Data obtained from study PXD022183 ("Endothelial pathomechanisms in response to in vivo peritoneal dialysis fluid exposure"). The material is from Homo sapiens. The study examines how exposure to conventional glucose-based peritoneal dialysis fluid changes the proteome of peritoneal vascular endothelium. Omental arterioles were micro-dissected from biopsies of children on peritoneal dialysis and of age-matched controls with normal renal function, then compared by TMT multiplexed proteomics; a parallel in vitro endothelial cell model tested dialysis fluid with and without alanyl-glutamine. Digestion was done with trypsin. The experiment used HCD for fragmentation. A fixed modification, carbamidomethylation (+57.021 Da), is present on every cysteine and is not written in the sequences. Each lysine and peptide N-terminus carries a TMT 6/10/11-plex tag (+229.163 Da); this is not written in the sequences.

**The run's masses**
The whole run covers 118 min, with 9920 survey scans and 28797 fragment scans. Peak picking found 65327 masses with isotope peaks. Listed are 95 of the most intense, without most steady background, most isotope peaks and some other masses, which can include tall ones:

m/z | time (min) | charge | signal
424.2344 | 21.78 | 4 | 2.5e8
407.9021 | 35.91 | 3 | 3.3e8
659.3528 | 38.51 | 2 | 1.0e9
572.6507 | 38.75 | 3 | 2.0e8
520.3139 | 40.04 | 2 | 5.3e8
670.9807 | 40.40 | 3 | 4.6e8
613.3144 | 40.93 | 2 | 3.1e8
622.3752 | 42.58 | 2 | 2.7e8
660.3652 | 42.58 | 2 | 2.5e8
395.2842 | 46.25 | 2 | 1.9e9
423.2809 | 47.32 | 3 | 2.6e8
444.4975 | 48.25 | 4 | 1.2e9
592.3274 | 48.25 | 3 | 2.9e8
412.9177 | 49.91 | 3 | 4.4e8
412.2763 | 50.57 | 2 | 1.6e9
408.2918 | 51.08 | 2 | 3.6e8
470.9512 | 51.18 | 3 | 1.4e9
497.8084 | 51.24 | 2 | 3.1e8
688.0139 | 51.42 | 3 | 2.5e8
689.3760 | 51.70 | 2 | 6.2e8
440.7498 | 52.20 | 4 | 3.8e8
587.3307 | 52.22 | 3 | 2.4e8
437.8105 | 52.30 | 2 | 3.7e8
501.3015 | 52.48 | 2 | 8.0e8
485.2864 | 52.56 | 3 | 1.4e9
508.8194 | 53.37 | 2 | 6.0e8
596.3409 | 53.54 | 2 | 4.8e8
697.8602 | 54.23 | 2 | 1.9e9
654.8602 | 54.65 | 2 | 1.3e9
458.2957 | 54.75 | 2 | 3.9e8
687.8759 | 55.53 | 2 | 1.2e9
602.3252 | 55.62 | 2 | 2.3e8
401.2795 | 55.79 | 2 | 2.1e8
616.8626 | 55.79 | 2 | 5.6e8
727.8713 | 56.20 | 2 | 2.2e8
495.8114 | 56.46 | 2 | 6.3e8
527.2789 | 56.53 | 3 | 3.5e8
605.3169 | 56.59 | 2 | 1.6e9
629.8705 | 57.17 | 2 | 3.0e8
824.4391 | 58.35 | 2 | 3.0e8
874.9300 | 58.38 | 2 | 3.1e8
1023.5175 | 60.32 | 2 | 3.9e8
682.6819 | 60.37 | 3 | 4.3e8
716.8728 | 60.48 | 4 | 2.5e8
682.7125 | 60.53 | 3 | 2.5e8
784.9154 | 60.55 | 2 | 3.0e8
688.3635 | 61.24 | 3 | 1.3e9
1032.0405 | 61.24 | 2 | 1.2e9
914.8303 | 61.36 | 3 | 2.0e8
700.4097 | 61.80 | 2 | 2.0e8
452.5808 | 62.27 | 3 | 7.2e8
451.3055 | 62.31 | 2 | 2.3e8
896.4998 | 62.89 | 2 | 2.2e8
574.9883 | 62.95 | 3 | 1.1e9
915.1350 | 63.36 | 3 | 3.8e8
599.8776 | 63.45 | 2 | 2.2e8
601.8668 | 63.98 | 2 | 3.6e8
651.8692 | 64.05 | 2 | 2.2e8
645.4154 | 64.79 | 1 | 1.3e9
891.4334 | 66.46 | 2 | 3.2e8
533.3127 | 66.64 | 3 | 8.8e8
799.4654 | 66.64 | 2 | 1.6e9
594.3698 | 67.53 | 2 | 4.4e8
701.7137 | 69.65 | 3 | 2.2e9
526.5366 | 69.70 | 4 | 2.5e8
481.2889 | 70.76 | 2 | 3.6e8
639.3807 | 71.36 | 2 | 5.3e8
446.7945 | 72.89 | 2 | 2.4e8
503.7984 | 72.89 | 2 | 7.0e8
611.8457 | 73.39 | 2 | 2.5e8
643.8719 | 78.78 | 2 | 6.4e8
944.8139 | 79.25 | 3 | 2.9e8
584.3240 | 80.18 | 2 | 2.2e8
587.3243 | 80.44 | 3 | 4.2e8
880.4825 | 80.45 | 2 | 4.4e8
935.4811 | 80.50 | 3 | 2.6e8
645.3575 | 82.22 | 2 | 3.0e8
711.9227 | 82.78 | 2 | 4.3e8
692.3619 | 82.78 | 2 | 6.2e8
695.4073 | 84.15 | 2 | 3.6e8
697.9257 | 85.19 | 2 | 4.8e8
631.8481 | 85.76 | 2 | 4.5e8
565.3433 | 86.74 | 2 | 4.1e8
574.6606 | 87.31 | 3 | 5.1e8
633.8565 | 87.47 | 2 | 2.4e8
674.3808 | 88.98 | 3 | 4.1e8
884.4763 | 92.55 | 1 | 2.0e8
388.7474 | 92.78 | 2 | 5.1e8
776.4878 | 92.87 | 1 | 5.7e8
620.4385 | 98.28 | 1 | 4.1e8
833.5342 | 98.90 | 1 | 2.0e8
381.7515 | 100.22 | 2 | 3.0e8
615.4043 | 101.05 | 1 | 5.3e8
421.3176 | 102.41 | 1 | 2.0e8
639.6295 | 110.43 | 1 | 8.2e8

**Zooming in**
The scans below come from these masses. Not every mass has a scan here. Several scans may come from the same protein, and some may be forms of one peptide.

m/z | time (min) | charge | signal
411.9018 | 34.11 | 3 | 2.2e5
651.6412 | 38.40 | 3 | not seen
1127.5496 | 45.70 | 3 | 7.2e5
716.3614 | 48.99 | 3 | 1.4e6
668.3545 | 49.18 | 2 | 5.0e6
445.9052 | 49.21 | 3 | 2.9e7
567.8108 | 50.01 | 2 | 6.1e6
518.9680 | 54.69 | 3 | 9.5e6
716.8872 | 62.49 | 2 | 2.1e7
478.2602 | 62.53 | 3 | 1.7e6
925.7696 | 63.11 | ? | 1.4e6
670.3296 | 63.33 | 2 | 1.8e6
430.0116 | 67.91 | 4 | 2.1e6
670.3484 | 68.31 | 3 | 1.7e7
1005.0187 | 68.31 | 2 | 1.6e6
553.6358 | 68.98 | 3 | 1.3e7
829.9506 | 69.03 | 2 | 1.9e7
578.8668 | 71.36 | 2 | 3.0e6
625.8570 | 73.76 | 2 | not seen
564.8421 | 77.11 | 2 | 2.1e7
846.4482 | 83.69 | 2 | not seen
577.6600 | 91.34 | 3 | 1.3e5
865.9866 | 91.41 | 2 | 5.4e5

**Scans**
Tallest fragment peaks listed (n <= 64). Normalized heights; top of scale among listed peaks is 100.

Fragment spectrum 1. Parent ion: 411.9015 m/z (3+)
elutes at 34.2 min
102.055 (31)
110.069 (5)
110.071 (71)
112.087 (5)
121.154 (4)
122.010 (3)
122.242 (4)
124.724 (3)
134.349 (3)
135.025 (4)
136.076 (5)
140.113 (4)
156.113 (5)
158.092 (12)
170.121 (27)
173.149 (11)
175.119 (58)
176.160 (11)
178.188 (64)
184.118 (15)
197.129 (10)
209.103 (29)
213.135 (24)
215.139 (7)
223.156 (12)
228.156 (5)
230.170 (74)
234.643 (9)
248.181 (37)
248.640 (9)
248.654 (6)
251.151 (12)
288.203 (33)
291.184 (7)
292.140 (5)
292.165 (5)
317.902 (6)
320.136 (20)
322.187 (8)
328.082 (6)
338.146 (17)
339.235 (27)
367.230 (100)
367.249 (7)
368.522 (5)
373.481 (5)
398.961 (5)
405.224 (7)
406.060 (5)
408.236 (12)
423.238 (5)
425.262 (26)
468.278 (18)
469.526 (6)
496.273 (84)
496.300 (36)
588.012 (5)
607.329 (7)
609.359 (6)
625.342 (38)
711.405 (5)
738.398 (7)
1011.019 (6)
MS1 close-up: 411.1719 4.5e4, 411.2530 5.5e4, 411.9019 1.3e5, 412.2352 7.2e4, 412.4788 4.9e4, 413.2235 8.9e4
Ions assigned:
mz,ion
175.119,y1
288.203,y2
425.262,y3
213.135,y3++
496.300,y4
248.654,y4++
625.342,y5
367.230,b1
184.118,b1++
496.273,b2
248.640,b2++
609.359,b3
738.398,b4
405.224,b5++
158.092,y1-NH3
408.236,y3-NH3
607.329,y5-H2O
339.235,a1
468.278,a2
209.103,AH internal
223.156,HL-CO internal
251.151,HL internal
320.136,EAH-H2O internal
322.187,AHL internal
338.146,EAH internal
102.055,Imm-E
110.071,Imm-H
112.087,Imm-R-NH3
230.170,intact tag
First choice: HEIEAHLR (confidence 99%)
Protein: Chondroitin sulfate N-acetylgalactosaminyltransferase 1 (CSGALNACT1, Q8TDX6)

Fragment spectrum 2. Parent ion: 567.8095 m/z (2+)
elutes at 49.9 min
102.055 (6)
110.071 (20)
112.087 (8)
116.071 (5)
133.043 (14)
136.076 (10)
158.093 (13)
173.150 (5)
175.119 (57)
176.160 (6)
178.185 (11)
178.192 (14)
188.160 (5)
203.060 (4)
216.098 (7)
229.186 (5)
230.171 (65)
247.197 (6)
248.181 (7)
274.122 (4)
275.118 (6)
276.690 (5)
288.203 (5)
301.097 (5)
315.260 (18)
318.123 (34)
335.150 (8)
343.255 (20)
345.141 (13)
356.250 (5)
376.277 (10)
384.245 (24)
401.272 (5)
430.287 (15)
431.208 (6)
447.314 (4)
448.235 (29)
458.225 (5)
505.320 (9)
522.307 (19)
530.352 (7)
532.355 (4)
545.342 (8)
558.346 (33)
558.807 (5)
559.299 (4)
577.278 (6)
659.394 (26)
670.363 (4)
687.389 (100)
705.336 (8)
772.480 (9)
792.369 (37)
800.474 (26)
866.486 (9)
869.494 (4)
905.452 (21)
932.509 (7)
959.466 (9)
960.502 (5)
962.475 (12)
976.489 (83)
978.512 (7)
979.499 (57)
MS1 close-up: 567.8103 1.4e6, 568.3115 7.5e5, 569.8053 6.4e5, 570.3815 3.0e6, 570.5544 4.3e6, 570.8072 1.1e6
Ions assigned:
mz,ion
175.119,y1
335.150,y2
448.235,y3
577.278,y4
705.336,y5
792.369,y6
343.255,b1
430.287,b2
558.346,b3
687.389,b4
800.474,b5
960.502,b6
158.093,y1-NH3
318.123,y2-NH3
431.208,y3-NH3
670.363,b4-NH3
315.260,a1
530.352,a3
659.394,a4
772.480,a5
932.509,a6
558.807,parent-H2O++
559.299,parent-NH3++
216.098,SQ internal
274.122,IC internal
345.141,SQE internal
458.225,SQEI internal
102.055,Imm-E
112.087,Imm-R-NH3
133.043,Imm-C(cam)
230.171,intact tag
First choice: LSQEICR (confidence 99%)
Protein: Malonate--CoA ligase ACSF3, mitochondrial (ACSF3, Q4G176)

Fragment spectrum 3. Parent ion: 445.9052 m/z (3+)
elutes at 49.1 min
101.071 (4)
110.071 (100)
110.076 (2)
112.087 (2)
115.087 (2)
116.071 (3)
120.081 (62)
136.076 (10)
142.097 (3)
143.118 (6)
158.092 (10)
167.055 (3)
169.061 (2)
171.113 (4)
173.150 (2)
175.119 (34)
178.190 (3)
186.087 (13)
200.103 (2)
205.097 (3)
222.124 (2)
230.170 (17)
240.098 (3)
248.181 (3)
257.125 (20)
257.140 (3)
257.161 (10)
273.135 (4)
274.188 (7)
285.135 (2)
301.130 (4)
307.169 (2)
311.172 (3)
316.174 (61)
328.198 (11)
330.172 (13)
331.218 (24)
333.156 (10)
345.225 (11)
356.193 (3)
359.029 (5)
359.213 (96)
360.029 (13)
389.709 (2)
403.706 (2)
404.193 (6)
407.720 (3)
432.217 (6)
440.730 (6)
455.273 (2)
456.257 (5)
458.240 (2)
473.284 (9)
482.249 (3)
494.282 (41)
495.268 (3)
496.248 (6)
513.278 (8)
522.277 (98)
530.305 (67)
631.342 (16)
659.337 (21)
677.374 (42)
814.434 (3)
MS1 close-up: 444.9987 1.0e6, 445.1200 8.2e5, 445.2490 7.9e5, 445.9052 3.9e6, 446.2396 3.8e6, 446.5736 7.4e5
Ions assigned:
mz,ion
175.119,y1
274.188,y2
345.225,y3
473.284,y4
530.305,y5
677.374,y6
814.434,y7
407.720,y7++
359.213,b1
522.277,b2
659.337,b3
330.172,b3++
403.706,b4++
432.217,b5++
496.248,b6++
158.092,y1-NH3
257.161,y2-NH3
328.198,y3-NH3
455.273,y4-H2O
456.257,y4-NH3
513.278,y5-NH3
257.140,y5-NH3++
331.218,a1
494.282,a2
631.342,a3
143.118,AV-CO internal
171.113,AV internal
186.087,GQ internal
200.103,QA internal
205.097,FG internal
257.125,GQA internal
273.135,YH-CO internal
285.135,HF internal
301.130,YH internal
333.156,FGQ internal
356.193,GQAV internal
404.193,FGQA internal
101.071,Imm-Q
110.071,Imm-H
112.087,Imm-R-NH3
120.081,Imm-F
136.076,Imm-Y
230.170,intact tag
First choice: EYHFGQAVR (confidence 99%)
Protein: Complement factor H (CFH, P08603)

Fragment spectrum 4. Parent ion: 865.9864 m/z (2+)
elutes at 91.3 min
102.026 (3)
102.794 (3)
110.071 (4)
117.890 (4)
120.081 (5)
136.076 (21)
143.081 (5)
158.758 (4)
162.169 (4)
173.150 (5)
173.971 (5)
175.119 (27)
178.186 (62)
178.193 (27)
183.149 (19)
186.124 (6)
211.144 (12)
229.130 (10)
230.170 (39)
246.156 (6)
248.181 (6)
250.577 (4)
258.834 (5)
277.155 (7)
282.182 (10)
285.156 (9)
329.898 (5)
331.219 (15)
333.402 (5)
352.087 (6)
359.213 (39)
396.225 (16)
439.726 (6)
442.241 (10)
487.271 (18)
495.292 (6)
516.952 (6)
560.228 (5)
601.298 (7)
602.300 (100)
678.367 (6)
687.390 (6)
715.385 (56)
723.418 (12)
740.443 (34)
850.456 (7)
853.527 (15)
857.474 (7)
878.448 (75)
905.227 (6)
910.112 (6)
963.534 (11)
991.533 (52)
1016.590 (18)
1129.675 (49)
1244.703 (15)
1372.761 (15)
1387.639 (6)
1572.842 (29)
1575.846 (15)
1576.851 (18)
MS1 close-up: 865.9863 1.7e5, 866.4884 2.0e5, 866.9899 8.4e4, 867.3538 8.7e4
Ions assigned:
mz,ion
175.119,y1
246.156,y2
740.443,y7
853.527,y8
1016.590,y9
1129.675,y10
1244.703,y11
1372.761,y12
359.213,b1
487.271,b2
602.300,b3
715.385,b4
878.448,b5
991.533,b6
229.130,y2-NH3
442.241,y4-NH3
723.418,y7-NH3
678.367,y12-NH3++
331.219,a1
687.390,a4
850.456,a5
963.534,a6
857.474,parent-NH3++
183.149,LP-CO internal
211.144,LP internal
277.155,IY internal
282.182,PIA internal
285.156,ANV internal
396.225,PIAN internal
495.292,PIANV internal
136.076,Imm-Y
230.170,intact tag
First choice: EQDIYLPIANVAR (confidence 99%)
Protein: Nuclear transcription factor Y subunit beta (NFYB, P25208)

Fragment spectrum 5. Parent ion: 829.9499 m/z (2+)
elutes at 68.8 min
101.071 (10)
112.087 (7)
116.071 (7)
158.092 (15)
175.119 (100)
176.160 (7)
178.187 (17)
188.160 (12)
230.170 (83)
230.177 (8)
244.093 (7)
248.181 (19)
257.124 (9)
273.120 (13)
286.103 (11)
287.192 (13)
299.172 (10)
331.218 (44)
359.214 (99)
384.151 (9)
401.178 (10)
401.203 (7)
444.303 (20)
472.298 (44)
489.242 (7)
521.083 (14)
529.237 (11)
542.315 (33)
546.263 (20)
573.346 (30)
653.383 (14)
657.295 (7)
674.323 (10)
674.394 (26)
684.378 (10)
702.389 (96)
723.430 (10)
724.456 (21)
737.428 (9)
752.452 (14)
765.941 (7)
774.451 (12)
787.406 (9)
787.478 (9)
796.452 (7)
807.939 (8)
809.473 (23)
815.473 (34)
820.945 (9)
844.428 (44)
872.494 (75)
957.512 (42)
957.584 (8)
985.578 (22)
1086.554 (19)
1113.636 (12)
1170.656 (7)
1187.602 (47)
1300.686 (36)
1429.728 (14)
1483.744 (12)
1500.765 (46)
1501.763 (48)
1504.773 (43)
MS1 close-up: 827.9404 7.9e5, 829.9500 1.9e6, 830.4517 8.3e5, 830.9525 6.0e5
Ions assigned:
mz,ion
175.119,y1
489.242,y4
546.263,y5
674.323,y6
787.406,y7
844.428,y8
957.512,y9
1086.554,y10
1187.602,y11
1300.686,y12
359.214,b1
472.298,b2
573.346,b3
702.389,b4
815.473,b5
872.494,b6
985.578,b7
1113.636,b8
1170.656,b9
158.092,y1-NH3
273.120,y2-NH3
401.178,y3-NH3
529.237,y5-NH3
657.295,y6-NH3
684.378,b4-H2O
331.218,a1
444.303,a2
674.394,a4
787.478,a5
957.584,a7
820.945,parent-H2O++
244.093,QD internal
257.124,QGA internal
299.172,GLQ internal
401.203,TEIG internal
101.071,Imm-Q
112.087,Imm-R-NH3
230.170,intact tag
First choice: EITEIGLQGAQDR (confidence 99%)
Protein: Polyunsaturated fatty acid lipoxygenase ALOX15 (ALOX15, P16050)

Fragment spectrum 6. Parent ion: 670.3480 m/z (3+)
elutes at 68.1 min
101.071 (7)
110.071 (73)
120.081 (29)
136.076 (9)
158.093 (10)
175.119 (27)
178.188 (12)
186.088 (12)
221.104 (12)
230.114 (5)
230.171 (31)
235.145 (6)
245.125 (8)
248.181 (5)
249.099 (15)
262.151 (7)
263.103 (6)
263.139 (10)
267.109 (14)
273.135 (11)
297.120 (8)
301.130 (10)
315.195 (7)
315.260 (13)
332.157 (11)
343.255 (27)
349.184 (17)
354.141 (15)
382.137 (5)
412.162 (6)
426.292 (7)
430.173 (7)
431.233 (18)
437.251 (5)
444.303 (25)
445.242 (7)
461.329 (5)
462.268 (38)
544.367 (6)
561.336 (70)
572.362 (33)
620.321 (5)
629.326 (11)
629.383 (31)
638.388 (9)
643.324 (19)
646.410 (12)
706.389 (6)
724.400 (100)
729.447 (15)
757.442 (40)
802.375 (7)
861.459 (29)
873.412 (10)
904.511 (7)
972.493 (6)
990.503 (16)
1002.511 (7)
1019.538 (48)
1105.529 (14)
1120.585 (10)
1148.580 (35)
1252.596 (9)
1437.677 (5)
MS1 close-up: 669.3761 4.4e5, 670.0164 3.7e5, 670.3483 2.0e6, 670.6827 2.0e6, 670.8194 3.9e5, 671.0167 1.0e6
Ions assigned:
mz,ion
175.119,y1
262.151,y2
349.184,y3
462.268,y4
561.336,y5
724.400,y6
861.459,y7
431.233,y7++
990.503,y8
1105.529,y9
1252.596,y10
1437.677,y12
343.255,b1
444.303,b2
572.362,b3
629.383,b4
757.442,b5
904.511,b6
1019.538,b7
1148.580,b8
643.324,b9++
158.093,y1-NH3
245.125,y2-NH3
332.157,y3-NH3
445.242,y4-NH3
706.389,y6-H2O
972.493,y8-H2O
426.292,b2-H2O
1002.511,b7-NH3
315.260,a1
544.367,a3
729.447,a5
1120.585,a8
186.088,QG internal
230.114,TQ internal
235.145,YV-CO internal
249.099,EH-H2O internal
263.103,FD internal
263.139,YV internal
267.109,EH internal
273.135,HY-CO internal
301.130,HY internal
382.137,DEH internal
412.162,EHY-H2O internal
430.173,EHY internal
101.071,Imm-Q
110.071,Imm-H
120.081,Imm-F
136.076,Imm-Y
230.171,intact tag
First choice: ITQGQFDEHYVLSSR (confidence 99%)
Protein: Creatine kinase S-type, mitochondrial (CKMT2, P17540)

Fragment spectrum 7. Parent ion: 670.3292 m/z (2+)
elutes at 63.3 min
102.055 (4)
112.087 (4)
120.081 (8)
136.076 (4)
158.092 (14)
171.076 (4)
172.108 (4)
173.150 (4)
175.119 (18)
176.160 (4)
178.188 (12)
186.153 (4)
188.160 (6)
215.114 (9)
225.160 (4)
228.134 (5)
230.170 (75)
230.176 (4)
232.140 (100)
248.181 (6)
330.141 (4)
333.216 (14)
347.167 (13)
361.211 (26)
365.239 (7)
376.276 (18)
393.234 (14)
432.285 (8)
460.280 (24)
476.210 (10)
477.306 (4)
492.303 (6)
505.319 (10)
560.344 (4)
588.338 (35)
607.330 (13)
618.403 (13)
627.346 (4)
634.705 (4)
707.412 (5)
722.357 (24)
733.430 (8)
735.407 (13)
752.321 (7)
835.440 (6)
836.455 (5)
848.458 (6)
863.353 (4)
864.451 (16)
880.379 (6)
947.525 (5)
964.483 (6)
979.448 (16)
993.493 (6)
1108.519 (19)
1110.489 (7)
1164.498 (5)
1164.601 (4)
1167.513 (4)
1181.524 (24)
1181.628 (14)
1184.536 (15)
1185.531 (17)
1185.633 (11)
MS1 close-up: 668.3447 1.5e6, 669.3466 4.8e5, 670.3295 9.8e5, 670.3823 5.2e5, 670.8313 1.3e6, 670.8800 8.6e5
Ions assigned: no assignments
First choice: none found

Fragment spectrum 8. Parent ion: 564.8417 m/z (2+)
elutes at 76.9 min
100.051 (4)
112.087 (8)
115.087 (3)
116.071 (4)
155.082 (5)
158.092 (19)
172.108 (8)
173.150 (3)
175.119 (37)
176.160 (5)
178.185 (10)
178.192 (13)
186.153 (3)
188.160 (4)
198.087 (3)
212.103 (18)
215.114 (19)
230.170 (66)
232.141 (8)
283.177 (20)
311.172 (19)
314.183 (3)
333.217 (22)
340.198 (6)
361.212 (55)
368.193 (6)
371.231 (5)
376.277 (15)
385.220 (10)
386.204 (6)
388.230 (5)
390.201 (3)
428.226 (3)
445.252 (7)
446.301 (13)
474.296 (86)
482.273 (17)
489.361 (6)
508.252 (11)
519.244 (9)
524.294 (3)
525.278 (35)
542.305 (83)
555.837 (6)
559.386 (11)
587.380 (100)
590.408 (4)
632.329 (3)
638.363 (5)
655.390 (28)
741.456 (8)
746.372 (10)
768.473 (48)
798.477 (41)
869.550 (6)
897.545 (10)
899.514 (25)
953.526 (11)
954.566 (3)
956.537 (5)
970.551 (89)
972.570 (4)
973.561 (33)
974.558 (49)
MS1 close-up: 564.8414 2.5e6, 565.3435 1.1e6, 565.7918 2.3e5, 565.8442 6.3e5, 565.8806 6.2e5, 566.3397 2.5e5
Ions assigned:
mz,ion
175.119,y1
232.141,y2
388.230,y4
445.252,y5
542.305,y6
655.390,y7
768.473,y8
361.212,b1
474.296,b2
587.380,b3
741.456,b5
798.477,b6
897.545,b7
954.566,b8
158.092,y1-NH3
215.114,y2-NH3
314.183,y3-NH3
428.226,y5-NH3
525.278,y6-NH3
638.363,y7-NH3
333.217,a1
446.301,a2
559.386,a3
869.550,a7
555.837,parent-H2O++
155.082,PG internal
212.103,PGG internal
311.172,PGGV internal
368.193,PGGVG internal
112.087,Imm-R-NH3
230.170,intact tag
First choice: MLLPGGVGR (confidence 99%)
Protein: Olfactomedin-like protein 1 (OLFML1, Q6UWY5)

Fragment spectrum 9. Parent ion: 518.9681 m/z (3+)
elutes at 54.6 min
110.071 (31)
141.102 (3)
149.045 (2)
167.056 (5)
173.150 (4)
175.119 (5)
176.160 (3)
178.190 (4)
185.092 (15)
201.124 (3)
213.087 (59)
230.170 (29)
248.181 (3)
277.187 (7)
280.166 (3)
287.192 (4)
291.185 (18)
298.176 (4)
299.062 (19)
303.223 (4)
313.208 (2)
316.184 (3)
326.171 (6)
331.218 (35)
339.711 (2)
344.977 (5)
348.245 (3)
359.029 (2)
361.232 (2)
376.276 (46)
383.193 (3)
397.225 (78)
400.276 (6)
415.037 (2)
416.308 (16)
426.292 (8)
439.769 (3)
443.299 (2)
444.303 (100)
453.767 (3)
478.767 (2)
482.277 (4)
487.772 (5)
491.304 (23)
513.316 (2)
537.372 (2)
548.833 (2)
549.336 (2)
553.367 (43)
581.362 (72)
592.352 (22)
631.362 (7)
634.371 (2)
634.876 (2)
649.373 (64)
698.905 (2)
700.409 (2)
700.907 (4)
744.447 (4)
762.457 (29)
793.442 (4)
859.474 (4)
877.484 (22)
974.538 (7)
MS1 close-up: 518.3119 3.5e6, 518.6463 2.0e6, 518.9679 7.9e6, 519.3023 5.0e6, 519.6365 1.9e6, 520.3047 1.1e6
Ions assigned:
mz,ion
376.276,y1
491.304,y2
592.352,y3
649.373,y4
762.457,y5
877.484,y6
974.538,y7
487.772,y7++
331.218,b1
444.303,b2
581.362,b3
291.185,b3++
339.711,b4++
793.442,b5
397.225,b5++
453.767,b6++
482.277,b7++
631.362,y4-H2O
316.184,y4-H2O++
744.447,y5-H2O
859.474,y6-H2O
478.767,y7-H2O++
426.292,b2-H2O
303.223,a1
416.308,a2
553.367,a3
185.092,PD-CO internal
213.087,PD internal
326.171,PDL internal
383.193,PDLG internal
110.071,Imm-H
230.170,intact tag
First choice: TLHPDLGTDK (confidence 99%)
Protein: L-lactate dehydrogenase A chain (LDHA, P00338)

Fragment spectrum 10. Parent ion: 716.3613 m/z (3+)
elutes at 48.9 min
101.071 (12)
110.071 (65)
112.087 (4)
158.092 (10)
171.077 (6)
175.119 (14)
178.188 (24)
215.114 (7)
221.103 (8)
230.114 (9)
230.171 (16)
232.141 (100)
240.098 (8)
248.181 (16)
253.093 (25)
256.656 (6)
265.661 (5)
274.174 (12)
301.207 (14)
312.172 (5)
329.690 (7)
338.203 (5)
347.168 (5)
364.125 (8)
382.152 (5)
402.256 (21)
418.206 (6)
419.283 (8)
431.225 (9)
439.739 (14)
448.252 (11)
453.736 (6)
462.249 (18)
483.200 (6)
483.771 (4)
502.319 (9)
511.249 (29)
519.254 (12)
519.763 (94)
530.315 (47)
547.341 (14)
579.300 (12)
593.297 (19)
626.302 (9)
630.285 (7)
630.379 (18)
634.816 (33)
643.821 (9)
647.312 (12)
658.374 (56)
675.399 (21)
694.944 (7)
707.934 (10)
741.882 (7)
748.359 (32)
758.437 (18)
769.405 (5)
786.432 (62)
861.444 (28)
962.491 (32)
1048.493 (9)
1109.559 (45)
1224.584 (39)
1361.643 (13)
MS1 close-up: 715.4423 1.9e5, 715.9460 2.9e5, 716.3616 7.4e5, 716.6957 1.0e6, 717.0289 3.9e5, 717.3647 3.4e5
Ions assigned:
mz,ion
175.119,y1
232.141,y2
347.168,y3
418.206,y4
519.254,y5
647.312,y6
748.359,y7
861.444,y8
431.225,y8++
962.491,y9
1109.559,y10
1224.584,y11
1361.643,y12
301.207,b1
402.256,b2
530.315,b3
658.374,b4
786.432,b5
462.249,b6++
519.763,b7++
593.297,b8++
643.821,b9++
158.092,y1-NH3
215.114,y2-NH3
630.285,y6-NH3
769.405,b5-NH3
453.736,b6-NH3++
511.249,b7-NH3++
634.816,b9-H2O++
741.882,b11-H2O++
502.319,a3
630.379,a4
758.437,a5
230.114,TQ internal
253.093,HD internal
101.071,Imm-Q
110.071,Imm-H
112.087,Imm-R-NH3
230.171,intact tag
First choice: ATQQQHDFTLTQTADGR (confidence 99%)
Protein: DNA-dependent protein kinase catalytic subunit (PRKDC, P78527)

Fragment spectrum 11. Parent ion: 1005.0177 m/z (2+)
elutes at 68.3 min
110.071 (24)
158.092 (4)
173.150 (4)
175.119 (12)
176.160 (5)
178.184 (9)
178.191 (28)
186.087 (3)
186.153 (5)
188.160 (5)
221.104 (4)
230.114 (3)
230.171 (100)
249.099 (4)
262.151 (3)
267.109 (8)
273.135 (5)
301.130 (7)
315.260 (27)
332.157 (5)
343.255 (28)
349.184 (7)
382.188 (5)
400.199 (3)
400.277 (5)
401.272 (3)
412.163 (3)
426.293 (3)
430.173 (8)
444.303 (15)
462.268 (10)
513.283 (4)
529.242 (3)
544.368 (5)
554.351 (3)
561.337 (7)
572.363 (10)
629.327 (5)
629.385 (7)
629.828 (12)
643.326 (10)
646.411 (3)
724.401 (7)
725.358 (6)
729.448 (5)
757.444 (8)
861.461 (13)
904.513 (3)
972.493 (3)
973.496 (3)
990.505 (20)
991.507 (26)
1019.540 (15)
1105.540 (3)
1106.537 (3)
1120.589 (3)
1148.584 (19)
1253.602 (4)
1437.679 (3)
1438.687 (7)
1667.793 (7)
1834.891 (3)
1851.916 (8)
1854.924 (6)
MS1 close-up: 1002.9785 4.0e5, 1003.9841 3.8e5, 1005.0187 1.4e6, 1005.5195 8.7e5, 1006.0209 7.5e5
The same neutral mass as scan 6, at another charge and at about the same time. Recurring here: that scan's y3, y4, y5, y6, y7, y8, y9 and y12.
Ions assigned:
mz,ion
175.119,y1
262.151,y2
349.184,y3
462.268,y4
561.337,y5
724.401,y6
861.461,y7
990.505,y8
1105.540,y9
1437.679,y12
343.255,b1
444.303,b2
572.363,b3
629.385,b4
757.444,b5
904.513,b6
1019.540,b7
1148.584,b8
643.326,b9++
158.092,y1-NH3
332.157,y3-NH3
972.493,y8-H2O
426.293,b2-H2O
554.351,b3-H2O
315.260,a1
544.368,a3
729.448,a5
1120.589,a8
186.087,QG internal
230.114,TQ internal
249.099,EH-H2O internal
267.109,EH internal
273.135,HY-CO internal
301.130,HY internal
400.199,HYV internal
412.163,EHY-H2O internal
430.173,EHY internal
513.283,HYVL internal
529.242,EHYV internal
110.071,Imm-H
230.171,intact tag
973.496,y8-H2O isotope
1106.537,y9 isotope
First choice: ITQGQFDEHYVLSSR (confidence 99%)
Protein: Creatine kinase S-type, mitochondrial (CKMT2, P17540)

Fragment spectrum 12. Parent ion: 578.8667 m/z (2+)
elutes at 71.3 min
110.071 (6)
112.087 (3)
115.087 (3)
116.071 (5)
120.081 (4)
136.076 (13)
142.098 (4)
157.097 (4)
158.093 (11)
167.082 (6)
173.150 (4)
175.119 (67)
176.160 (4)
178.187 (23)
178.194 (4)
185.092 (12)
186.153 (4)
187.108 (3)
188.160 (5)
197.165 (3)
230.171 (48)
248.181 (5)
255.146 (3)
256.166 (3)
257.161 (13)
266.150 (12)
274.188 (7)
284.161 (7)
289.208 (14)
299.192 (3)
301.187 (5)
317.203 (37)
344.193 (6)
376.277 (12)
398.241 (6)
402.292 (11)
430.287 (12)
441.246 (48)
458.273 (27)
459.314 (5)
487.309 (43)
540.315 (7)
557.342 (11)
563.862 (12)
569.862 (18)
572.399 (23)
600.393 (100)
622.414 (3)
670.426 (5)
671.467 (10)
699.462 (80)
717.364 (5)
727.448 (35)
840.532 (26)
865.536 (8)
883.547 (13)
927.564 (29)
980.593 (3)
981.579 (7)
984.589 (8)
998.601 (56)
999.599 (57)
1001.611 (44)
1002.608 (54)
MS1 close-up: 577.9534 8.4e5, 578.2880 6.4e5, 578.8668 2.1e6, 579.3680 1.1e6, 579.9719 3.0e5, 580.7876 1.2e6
Ions assigned:
mz,ion
175.119,y1
274.188,y2
458.273,y4
557.342,y5
670.426,y6
727.448,y7
840.532,y8
317.203,b1
430.287,b2
487.309,b3
600.393,b4
699.462,b5
883.547,b7
158.093,y1-NH3
257.161,y2-NH3
344.193,y3-NH3
441.246,y4-NH3
540.315,y5-NH3
865.536,b7-H2O
289.208,a1
402.292,a2
459.314,a3
572.399,a4
671.467,a5
569.862,parent-H2O++
157.097,PS-CO internal
167.082,PS-H2O internal
185.092,PS internal
187.108,SV internal
266.150,VPS-H2O internal
284.161,VPS internal
112.087,Imm-R-NH3
230.171,intact tag
First choice: SIGIVPSVR (confidence 99%)
Protein: Prenylcysteine oxidase 1 (PCYOX1, Q9UHG3)

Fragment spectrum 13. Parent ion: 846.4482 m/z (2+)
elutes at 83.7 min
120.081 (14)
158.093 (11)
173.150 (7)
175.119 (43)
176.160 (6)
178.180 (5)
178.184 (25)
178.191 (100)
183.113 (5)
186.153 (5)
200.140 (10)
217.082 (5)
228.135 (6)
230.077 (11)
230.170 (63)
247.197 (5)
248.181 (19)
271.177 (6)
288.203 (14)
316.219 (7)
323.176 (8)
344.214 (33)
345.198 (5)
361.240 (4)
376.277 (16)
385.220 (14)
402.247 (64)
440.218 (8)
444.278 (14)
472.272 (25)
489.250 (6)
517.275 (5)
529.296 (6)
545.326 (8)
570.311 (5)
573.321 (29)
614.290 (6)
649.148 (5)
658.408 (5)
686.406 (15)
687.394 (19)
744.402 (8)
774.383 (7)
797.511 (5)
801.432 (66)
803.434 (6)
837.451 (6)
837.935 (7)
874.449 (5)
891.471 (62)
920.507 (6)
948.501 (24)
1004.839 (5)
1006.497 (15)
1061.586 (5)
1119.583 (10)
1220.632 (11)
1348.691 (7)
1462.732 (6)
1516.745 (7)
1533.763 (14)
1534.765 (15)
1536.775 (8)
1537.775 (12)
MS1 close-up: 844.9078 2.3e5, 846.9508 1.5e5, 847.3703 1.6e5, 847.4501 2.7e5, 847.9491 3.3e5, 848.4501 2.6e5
Ions assigned:
mz,ion
175.119,y1
288.203,y2
402.247,y3
517.275,y4
744.402,y6
891.471,y7
1006.497,y8
1119.583,y9
1220.632,y10
1348.691,y11
344.214,b1
472.272,b2
573.321,b3
686.406,b4
801.432,b5
948.501,b6
1061.586,b7
158.093,y1-NH3
271.177,y2-NH3
385.220,y3-NH3
614.290,y5-NH3
874.449,y7-NH3
316.219,a1
444.278,a2
545.326,a3
658.408,a4
920.507,a6
837.451,parent-H2O++
837.935,parent-NH3++
200.140,LN-CO internal
228.135,LN internal
230.077,ND internal
120.081,Imm-F
230.170,intact tag
First choice: NQTIDFLNDNIR (confidence 99%)
Protein: Tetraspanin-15 (TSPAN15, O95858)

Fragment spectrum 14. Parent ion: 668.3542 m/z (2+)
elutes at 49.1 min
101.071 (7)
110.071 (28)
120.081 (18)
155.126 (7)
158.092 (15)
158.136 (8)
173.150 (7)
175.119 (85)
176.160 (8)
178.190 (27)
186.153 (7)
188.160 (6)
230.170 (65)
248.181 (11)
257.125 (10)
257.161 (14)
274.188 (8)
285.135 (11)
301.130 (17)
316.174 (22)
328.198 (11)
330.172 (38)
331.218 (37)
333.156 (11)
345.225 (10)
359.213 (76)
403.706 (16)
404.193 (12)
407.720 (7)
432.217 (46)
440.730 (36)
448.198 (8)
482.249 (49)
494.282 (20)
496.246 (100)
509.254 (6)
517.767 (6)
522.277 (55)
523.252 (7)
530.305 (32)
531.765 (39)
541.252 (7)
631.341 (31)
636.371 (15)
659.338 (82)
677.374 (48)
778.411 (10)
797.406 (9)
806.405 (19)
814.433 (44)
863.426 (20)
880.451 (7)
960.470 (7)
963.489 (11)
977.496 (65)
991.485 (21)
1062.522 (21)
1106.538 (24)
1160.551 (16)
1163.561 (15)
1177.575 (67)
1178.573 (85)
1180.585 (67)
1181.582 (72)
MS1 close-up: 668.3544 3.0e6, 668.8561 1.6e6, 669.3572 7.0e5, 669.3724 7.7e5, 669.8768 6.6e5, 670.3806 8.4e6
Same neutral mass as scan 3, in a different charge state and at about the same time. Recurring here: scan 3's b6++, y1, y2, y3, y5, y6, y7 and y7++.
Ions assigned:
mz,ion
175.119,y1
274.188,y2
345.225,y3
530.305,y5
677.374,y6
814.433,y7
407.720,y7++
977.496,y8
359.213,b1
522.277,b2
659.338,b3
806.405,b4
403.706,b4++
863.426,b5
432.217,b5++
991.485,b6
496.246,b6++
1062.522,b7
531.765,b7++
158.092,y1-NH3
257.161,y2-NH3
328.198,y3-NH3
797.406,y7-NH3
960.470,y8-NH3
523.252,b7-NH3++
331.218,a1
494.282,a2
631.341,a3
778.411,a4
963.489,a6
257.125,GQA internal
285.135,HF internal
301.130,YH internal
333.156,FGQ internal
404.193,FGQA internal
448.198,YHF internal
101.071,Imm-Q
110.071,Imm-H
120.081,Imm-F
230.170,intact tag
First choice: EYHFGQAVR (confidence 99%)
Protein: Complement factor H (CFH, P08603)

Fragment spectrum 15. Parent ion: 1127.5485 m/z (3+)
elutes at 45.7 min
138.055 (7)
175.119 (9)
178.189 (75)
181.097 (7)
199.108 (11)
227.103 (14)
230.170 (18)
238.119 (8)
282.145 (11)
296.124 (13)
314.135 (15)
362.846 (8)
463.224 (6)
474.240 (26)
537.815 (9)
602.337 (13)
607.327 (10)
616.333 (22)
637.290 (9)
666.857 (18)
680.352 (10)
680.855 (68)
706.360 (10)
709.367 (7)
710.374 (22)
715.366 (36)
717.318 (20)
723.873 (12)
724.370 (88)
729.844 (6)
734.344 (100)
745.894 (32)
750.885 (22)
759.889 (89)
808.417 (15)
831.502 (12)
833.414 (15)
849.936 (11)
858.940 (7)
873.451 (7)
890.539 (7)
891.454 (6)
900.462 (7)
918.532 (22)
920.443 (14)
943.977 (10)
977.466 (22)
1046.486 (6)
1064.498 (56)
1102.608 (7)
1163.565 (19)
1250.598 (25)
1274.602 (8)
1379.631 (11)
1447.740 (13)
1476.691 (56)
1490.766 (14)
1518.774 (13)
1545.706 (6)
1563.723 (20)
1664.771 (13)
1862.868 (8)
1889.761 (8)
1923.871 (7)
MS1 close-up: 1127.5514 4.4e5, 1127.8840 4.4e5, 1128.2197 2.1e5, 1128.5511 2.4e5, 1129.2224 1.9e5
Ions assigned:
mz,ion
175.119,y1
463.224,y5
637.290,y7
734.344,y8
833.414,y9
920.443,y10
977.466,y11
1064.498,y12
1163.565,y13
1250.598,y14
1379.631,y15
1476.691,y16
1563.723,y17
1664.771,y18
1862.868,y20
474.240,b2
831.502,b3
918.532,b4
1102.608,b6
616.333,b7++
680.855,b8++
1447.740,b9
724.370,b9++
1518.774,b10
759.889,b10++
808.417,b11++
858.940,b12++
717.318,y8-NH3
1046.486,y12-H2O
729.844,y16-H2O++
1545.706,y17-H2O
607.327,b7-H2O++
715.366,b9-H2O++
750.885,b10-H2O++
849.936,b12-H2O++
900.462,b13-H2O++
943.977,b14-H2O++
890.539,a4
1490.766,a10
181.097,PT-H2O internal
199.108,PT internal
227.103,PE internal
296.124,PSE-H2O internal
314.135,PSE internal
230.170,intact tag
First choice: EDKSPSEESAPTTSPESVSGSVPSSGSSGR (confidence 99%)
Protein: UV excision repair protein RAD23 homolog A (RAD23A, P54725)

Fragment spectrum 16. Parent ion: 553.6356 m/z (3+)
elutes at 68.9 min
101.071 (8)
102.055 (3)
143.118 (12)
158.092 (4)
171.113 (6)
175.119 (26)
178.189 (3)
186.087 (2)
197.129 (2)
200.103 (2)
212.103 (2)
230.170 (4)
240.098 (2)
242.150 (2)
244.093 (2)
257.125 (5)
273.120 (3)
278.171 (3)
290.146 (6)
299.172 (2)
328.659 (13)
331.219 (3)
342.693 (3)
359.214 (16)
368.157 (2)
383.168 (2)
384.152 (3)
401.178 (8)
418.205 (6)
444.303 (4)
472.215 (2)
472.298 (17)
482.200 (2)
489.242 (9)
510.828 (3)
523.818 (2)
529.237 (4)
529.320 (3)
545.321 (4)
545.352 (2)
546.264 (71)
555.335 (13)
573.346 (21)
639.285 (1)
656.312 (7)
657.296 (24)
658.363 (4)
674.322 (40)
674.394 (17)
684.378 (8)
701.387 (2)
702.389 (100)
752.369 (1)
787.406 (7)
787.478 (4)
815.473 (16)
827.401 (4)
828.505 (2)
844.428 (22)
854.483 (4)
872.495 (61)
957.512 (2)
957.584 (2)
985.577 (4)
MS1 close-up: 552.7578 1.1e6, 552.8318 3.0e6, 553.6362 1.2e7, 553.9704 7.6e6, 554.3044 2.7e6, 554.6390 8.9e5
Same neutral mass as scan 5, at another charge and at about the same time. The peaks in common include that scan's b7, y1, y4, y5, y6, y7, y8 and y9.
Ions assigned:
mz,ion
175.119,y1
290.146,y2
418.205,y3
489.242,y4
546.264,y5
674.322,y6
787.406,y7
844.428,y8
957.512,y9
359.214,b1
472.298,b2
573.346,b3
702.389,b4
815.473,b5
872.495,b6
985.577,b7
158.092,y1-NH3
273.120,y2-NH3
401.178,y3-NH3
472.215,y4-NH3
529.237,y5-NH3
656.312,y6-H2O
657.296,y6-NH3
328.659,y6-H2O++
827.401,y8-NH3
555.335,b3-H2O
684.378,b4-H2O
854.483,b6-H2O
331.219,a1
444.303,a2
545.352,a3
674.394,a4
787.478,a5
957.584,a7
143.118,IG-CO internal
171.113,IG internal
186.087,QG internal
200.103,AQ internal
242.150,LQ internal
244.093,QD internal
257.125,QGA internal
299.172,GLQ internal
101.071,Imm-Q
102.055,Imm-E
230.170,intact tag
First choice: EITEIGLQGAQDR (confidence 99%)
Protein: Polyunsaturated fatty acid lipoxygenase ALOX15 (ALOX15, P16050)

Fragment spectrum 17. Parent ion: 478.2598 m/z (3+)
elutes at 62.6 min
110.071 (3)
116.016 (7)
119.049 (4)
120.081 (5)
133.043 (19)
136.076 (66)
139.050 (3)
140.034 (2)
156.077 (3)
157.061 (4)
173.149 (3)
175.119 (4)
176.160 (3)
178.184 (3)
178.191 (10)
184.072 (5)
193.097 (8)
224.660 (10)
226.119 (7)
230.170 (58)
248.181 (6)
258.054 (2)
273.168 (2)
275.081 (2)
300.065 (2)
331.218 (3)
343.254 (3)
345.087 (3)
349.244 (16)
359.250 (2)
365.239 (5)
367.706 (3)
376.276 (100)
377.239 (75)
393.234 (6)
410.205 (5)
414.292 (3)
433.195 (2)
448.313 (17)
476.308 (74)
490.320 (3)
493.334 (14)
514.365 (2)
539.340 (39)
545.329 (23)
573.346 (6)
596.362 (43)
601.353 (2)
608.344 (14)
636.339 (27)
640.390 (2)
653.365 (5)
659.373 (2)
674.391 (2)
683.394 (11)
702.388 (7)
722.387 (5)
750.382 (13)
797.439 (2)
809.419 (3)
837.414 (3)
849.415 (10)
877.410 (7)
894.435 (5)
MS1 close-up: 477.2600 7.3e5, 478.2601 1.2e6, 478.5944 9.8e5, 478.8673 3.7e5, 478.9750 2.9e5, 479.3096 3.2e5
Ions assigned:
mz,ion
376.276,y1
539.340,y2
596.362,y3
683.394,y4
797.439,y5
377.239,b1
476.308,b2
636.339,b3
750.382,b4
837.414,b5
894.435,b6
359.250,y1-NH3
877.410,b6-NH3
349.244,a1
448.313,a2
608.344,a3
722.387,a4
809.419,a5
275.081,CN internal
120.081,Imm-F
133.043,Imm-C(cam)
136.076,Imm-Y
230.170,intact tag
First choice: FVCNSGYK (confidence 99%)
Protein: Complement factor H (CFH, P08603)

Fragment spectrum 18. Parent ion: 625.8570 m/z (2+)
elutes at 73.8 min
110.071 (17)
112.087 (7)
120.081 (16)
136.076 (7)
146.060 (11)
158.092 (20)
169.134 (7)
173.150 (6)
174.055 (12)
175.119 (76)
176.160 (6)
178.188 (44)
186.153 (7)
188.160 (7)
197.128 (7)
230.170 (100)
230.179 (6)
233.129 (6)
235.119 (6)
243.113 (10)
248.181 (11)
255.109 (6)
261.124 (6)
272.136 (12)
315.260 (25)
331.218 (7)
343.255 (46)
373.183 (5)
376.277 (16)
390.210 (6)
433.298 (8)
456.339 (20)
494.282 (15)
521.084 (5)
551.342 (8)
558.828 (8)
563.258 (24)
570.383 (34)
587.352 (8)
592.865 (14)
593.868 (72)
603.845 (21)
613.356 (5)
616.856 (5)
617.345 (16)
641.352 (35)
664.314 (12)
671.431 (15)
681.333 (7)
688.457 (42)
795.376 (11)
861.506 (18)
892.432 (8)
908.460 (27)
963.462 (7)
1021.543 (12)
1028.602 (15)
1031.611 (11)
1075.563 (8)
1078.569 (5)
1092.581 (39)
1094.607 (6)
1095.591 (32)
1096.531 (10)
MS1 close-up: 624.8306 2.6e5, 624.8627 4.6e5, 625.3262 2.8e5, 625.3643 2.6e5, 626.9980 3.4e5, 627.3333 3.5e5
Ions assigned:
mz,ion
175.119,y1
390.210,y3
681.333,y5
795.376,y6
908.460,y7
343.255,b1
456.339,b2
570.383,b3
671.431,b4
861.506,b5
158.092,y1-NH3
272.136,y2-NH3
373.183,y3-NH3
563.258,y4-NH3
315.260,a1
616.856,parent-H2O++
617.345,parent-NH3++
112.087,Imm-R-NH3
230.170,intact tag
First choice: LLNTW(kyn)TNR (confidence 90%)
Protein: DNA-dependent protein kinase catalytic subunit (PRKDC, P78527)

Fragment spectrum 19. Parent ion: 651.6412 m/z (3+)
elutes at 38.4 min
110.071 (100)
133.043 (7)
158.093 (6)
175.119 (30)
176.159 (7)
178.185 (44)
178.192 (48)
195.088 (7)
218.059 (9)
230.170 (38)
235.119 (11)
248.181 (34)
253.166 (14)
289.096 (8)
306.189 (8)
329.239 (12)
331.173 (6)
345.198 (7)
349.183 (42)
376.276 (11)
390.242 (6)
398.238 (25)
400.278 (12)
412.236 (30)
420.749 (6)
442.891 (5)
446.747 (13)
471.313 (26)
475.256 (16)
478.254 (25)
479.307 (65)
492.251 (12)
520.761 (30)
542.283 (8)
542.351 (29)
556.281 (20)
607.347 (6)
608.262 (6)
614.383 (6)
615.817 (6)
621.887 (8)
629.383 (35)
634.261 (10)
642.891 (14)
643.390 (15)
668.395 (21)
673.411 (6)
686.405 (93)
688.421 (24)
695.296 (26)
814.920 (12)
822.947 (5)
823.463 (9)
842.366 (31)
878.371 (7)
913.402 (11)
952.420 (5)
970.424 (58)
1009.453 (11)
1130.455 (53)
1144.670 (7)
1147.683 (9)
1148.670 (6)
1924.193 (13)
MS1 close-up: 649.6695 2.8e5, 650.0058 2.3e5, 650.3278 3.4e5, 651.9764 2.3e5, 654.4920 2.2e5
Ions assigned:
mz,ion
175.119,y1
349.183,y3
608.262,y6
695.296,y7
842.366,y8
913.402,y9
970.424,y10
1130.455,y11
634.261,y12++
329.239,b1
400.278,b2
471.313,b3
542.351,b4
629.383,b5
686.405,b6
823.463,b7
412.236,b7++
492.251,b8++
520.761,b9++
556.281,b10++
158.093,y1-NH3
331.173,y3-H2O
952.420,y10-H2O
668.395,b6-H2O
195.088,GH internal
218.059,CG internal
289.096,CGA internal
110.071,Imm-H
133.043,Imm-C(cam)
230.170,intact tag
First choice: VAAASGHCGAFSGSDSSR (confidence 99%)
Protein: Constitutive coactivator of PPAR-gamma-like protein 1 (FAM120A, Q9NZB2)

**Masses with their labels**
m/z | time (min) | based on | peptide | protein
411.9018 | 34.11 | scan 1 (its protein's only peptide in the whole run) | HEIEAHLR | CSGALNACT1 (rests on one peptide)
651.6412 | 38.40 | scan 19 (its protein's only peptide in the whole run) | VAAASGHCGAFSGSDSSR | FAM120A (rests on one peptide)
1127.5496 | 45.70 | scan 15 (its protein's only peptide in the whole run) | EDKSPSEESAPTTSPESVSGSVPSSGSSGR | RAD23A (rests on one peptide)
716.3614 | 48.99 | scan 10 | ATQQQHDFTLTQTADGR | PRKDC
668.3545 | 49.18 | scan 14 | EYHFGQAVR | CFH
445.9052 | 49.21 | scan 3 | EYHFGQAVR | CFH
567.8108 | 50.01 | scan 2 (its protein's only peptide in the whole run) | LSQEICR | ACSF3 (rests on one peptide)
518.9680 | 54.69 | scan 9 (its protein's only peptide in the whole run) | TLHPDLGTDK | LDHA (rests on one peptide)
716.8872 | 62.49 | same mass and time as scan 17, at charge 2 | FVCNSGYK | CFH
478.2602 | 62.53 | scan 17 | FVCNSGYK | CFH
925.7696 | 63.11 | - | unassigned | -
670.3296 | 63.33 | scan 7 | unassigned | -
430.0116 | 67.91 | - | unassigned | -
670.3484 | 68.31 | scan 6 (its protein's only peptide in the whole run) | ITQGQFDEHYVLSSR | CKMT2 (rests on one peptide)
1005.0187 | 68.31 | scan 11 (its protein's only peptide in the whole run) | ITQGQFDEHYVLSSR | CKMT2 (rests on one peptide)
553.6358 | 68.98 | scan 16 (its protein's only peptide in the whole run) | EITEIGLQGAQDR | ALOX15 (rests on one peptide)
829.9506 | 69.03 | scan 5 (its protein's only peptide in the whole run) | EITEIGLQGAQDR | ALOX15 (rests on one peptide)
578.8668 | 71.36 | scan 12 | SIGIVPSVR | PCYOX1
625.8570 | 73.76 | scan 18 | LLNTW(kyn)TNR | PRKDC
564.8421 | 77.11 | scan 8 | MLLPGGVGR | OLFML1
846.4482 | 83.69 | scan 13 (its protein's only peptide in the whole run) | NQTIDFLNDNIR | TSPAN15 (rests on one peptide)
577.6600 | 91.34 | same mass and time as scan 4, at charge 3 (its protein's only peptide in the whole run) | EQDIYLPIANVAR | NFYB (rests on one peptide)
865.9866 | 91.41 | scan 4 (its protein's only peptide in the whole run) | EQDIYLPIANVAR | NFYB (rests on one peptide)

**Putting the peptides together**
- Scans 3, 14 and 17: 2 peptides of Complement factor H (CFH, P08603). These scans cover residues 167-183 of its 1231 residues.
- Scans 10 and 18: 2 peptides of DNA-dependent protein kinase catalytic subunit (PRKDC, P78527). These scans cover residues 2637-2653 and 3160-3167 of its 4128 residues.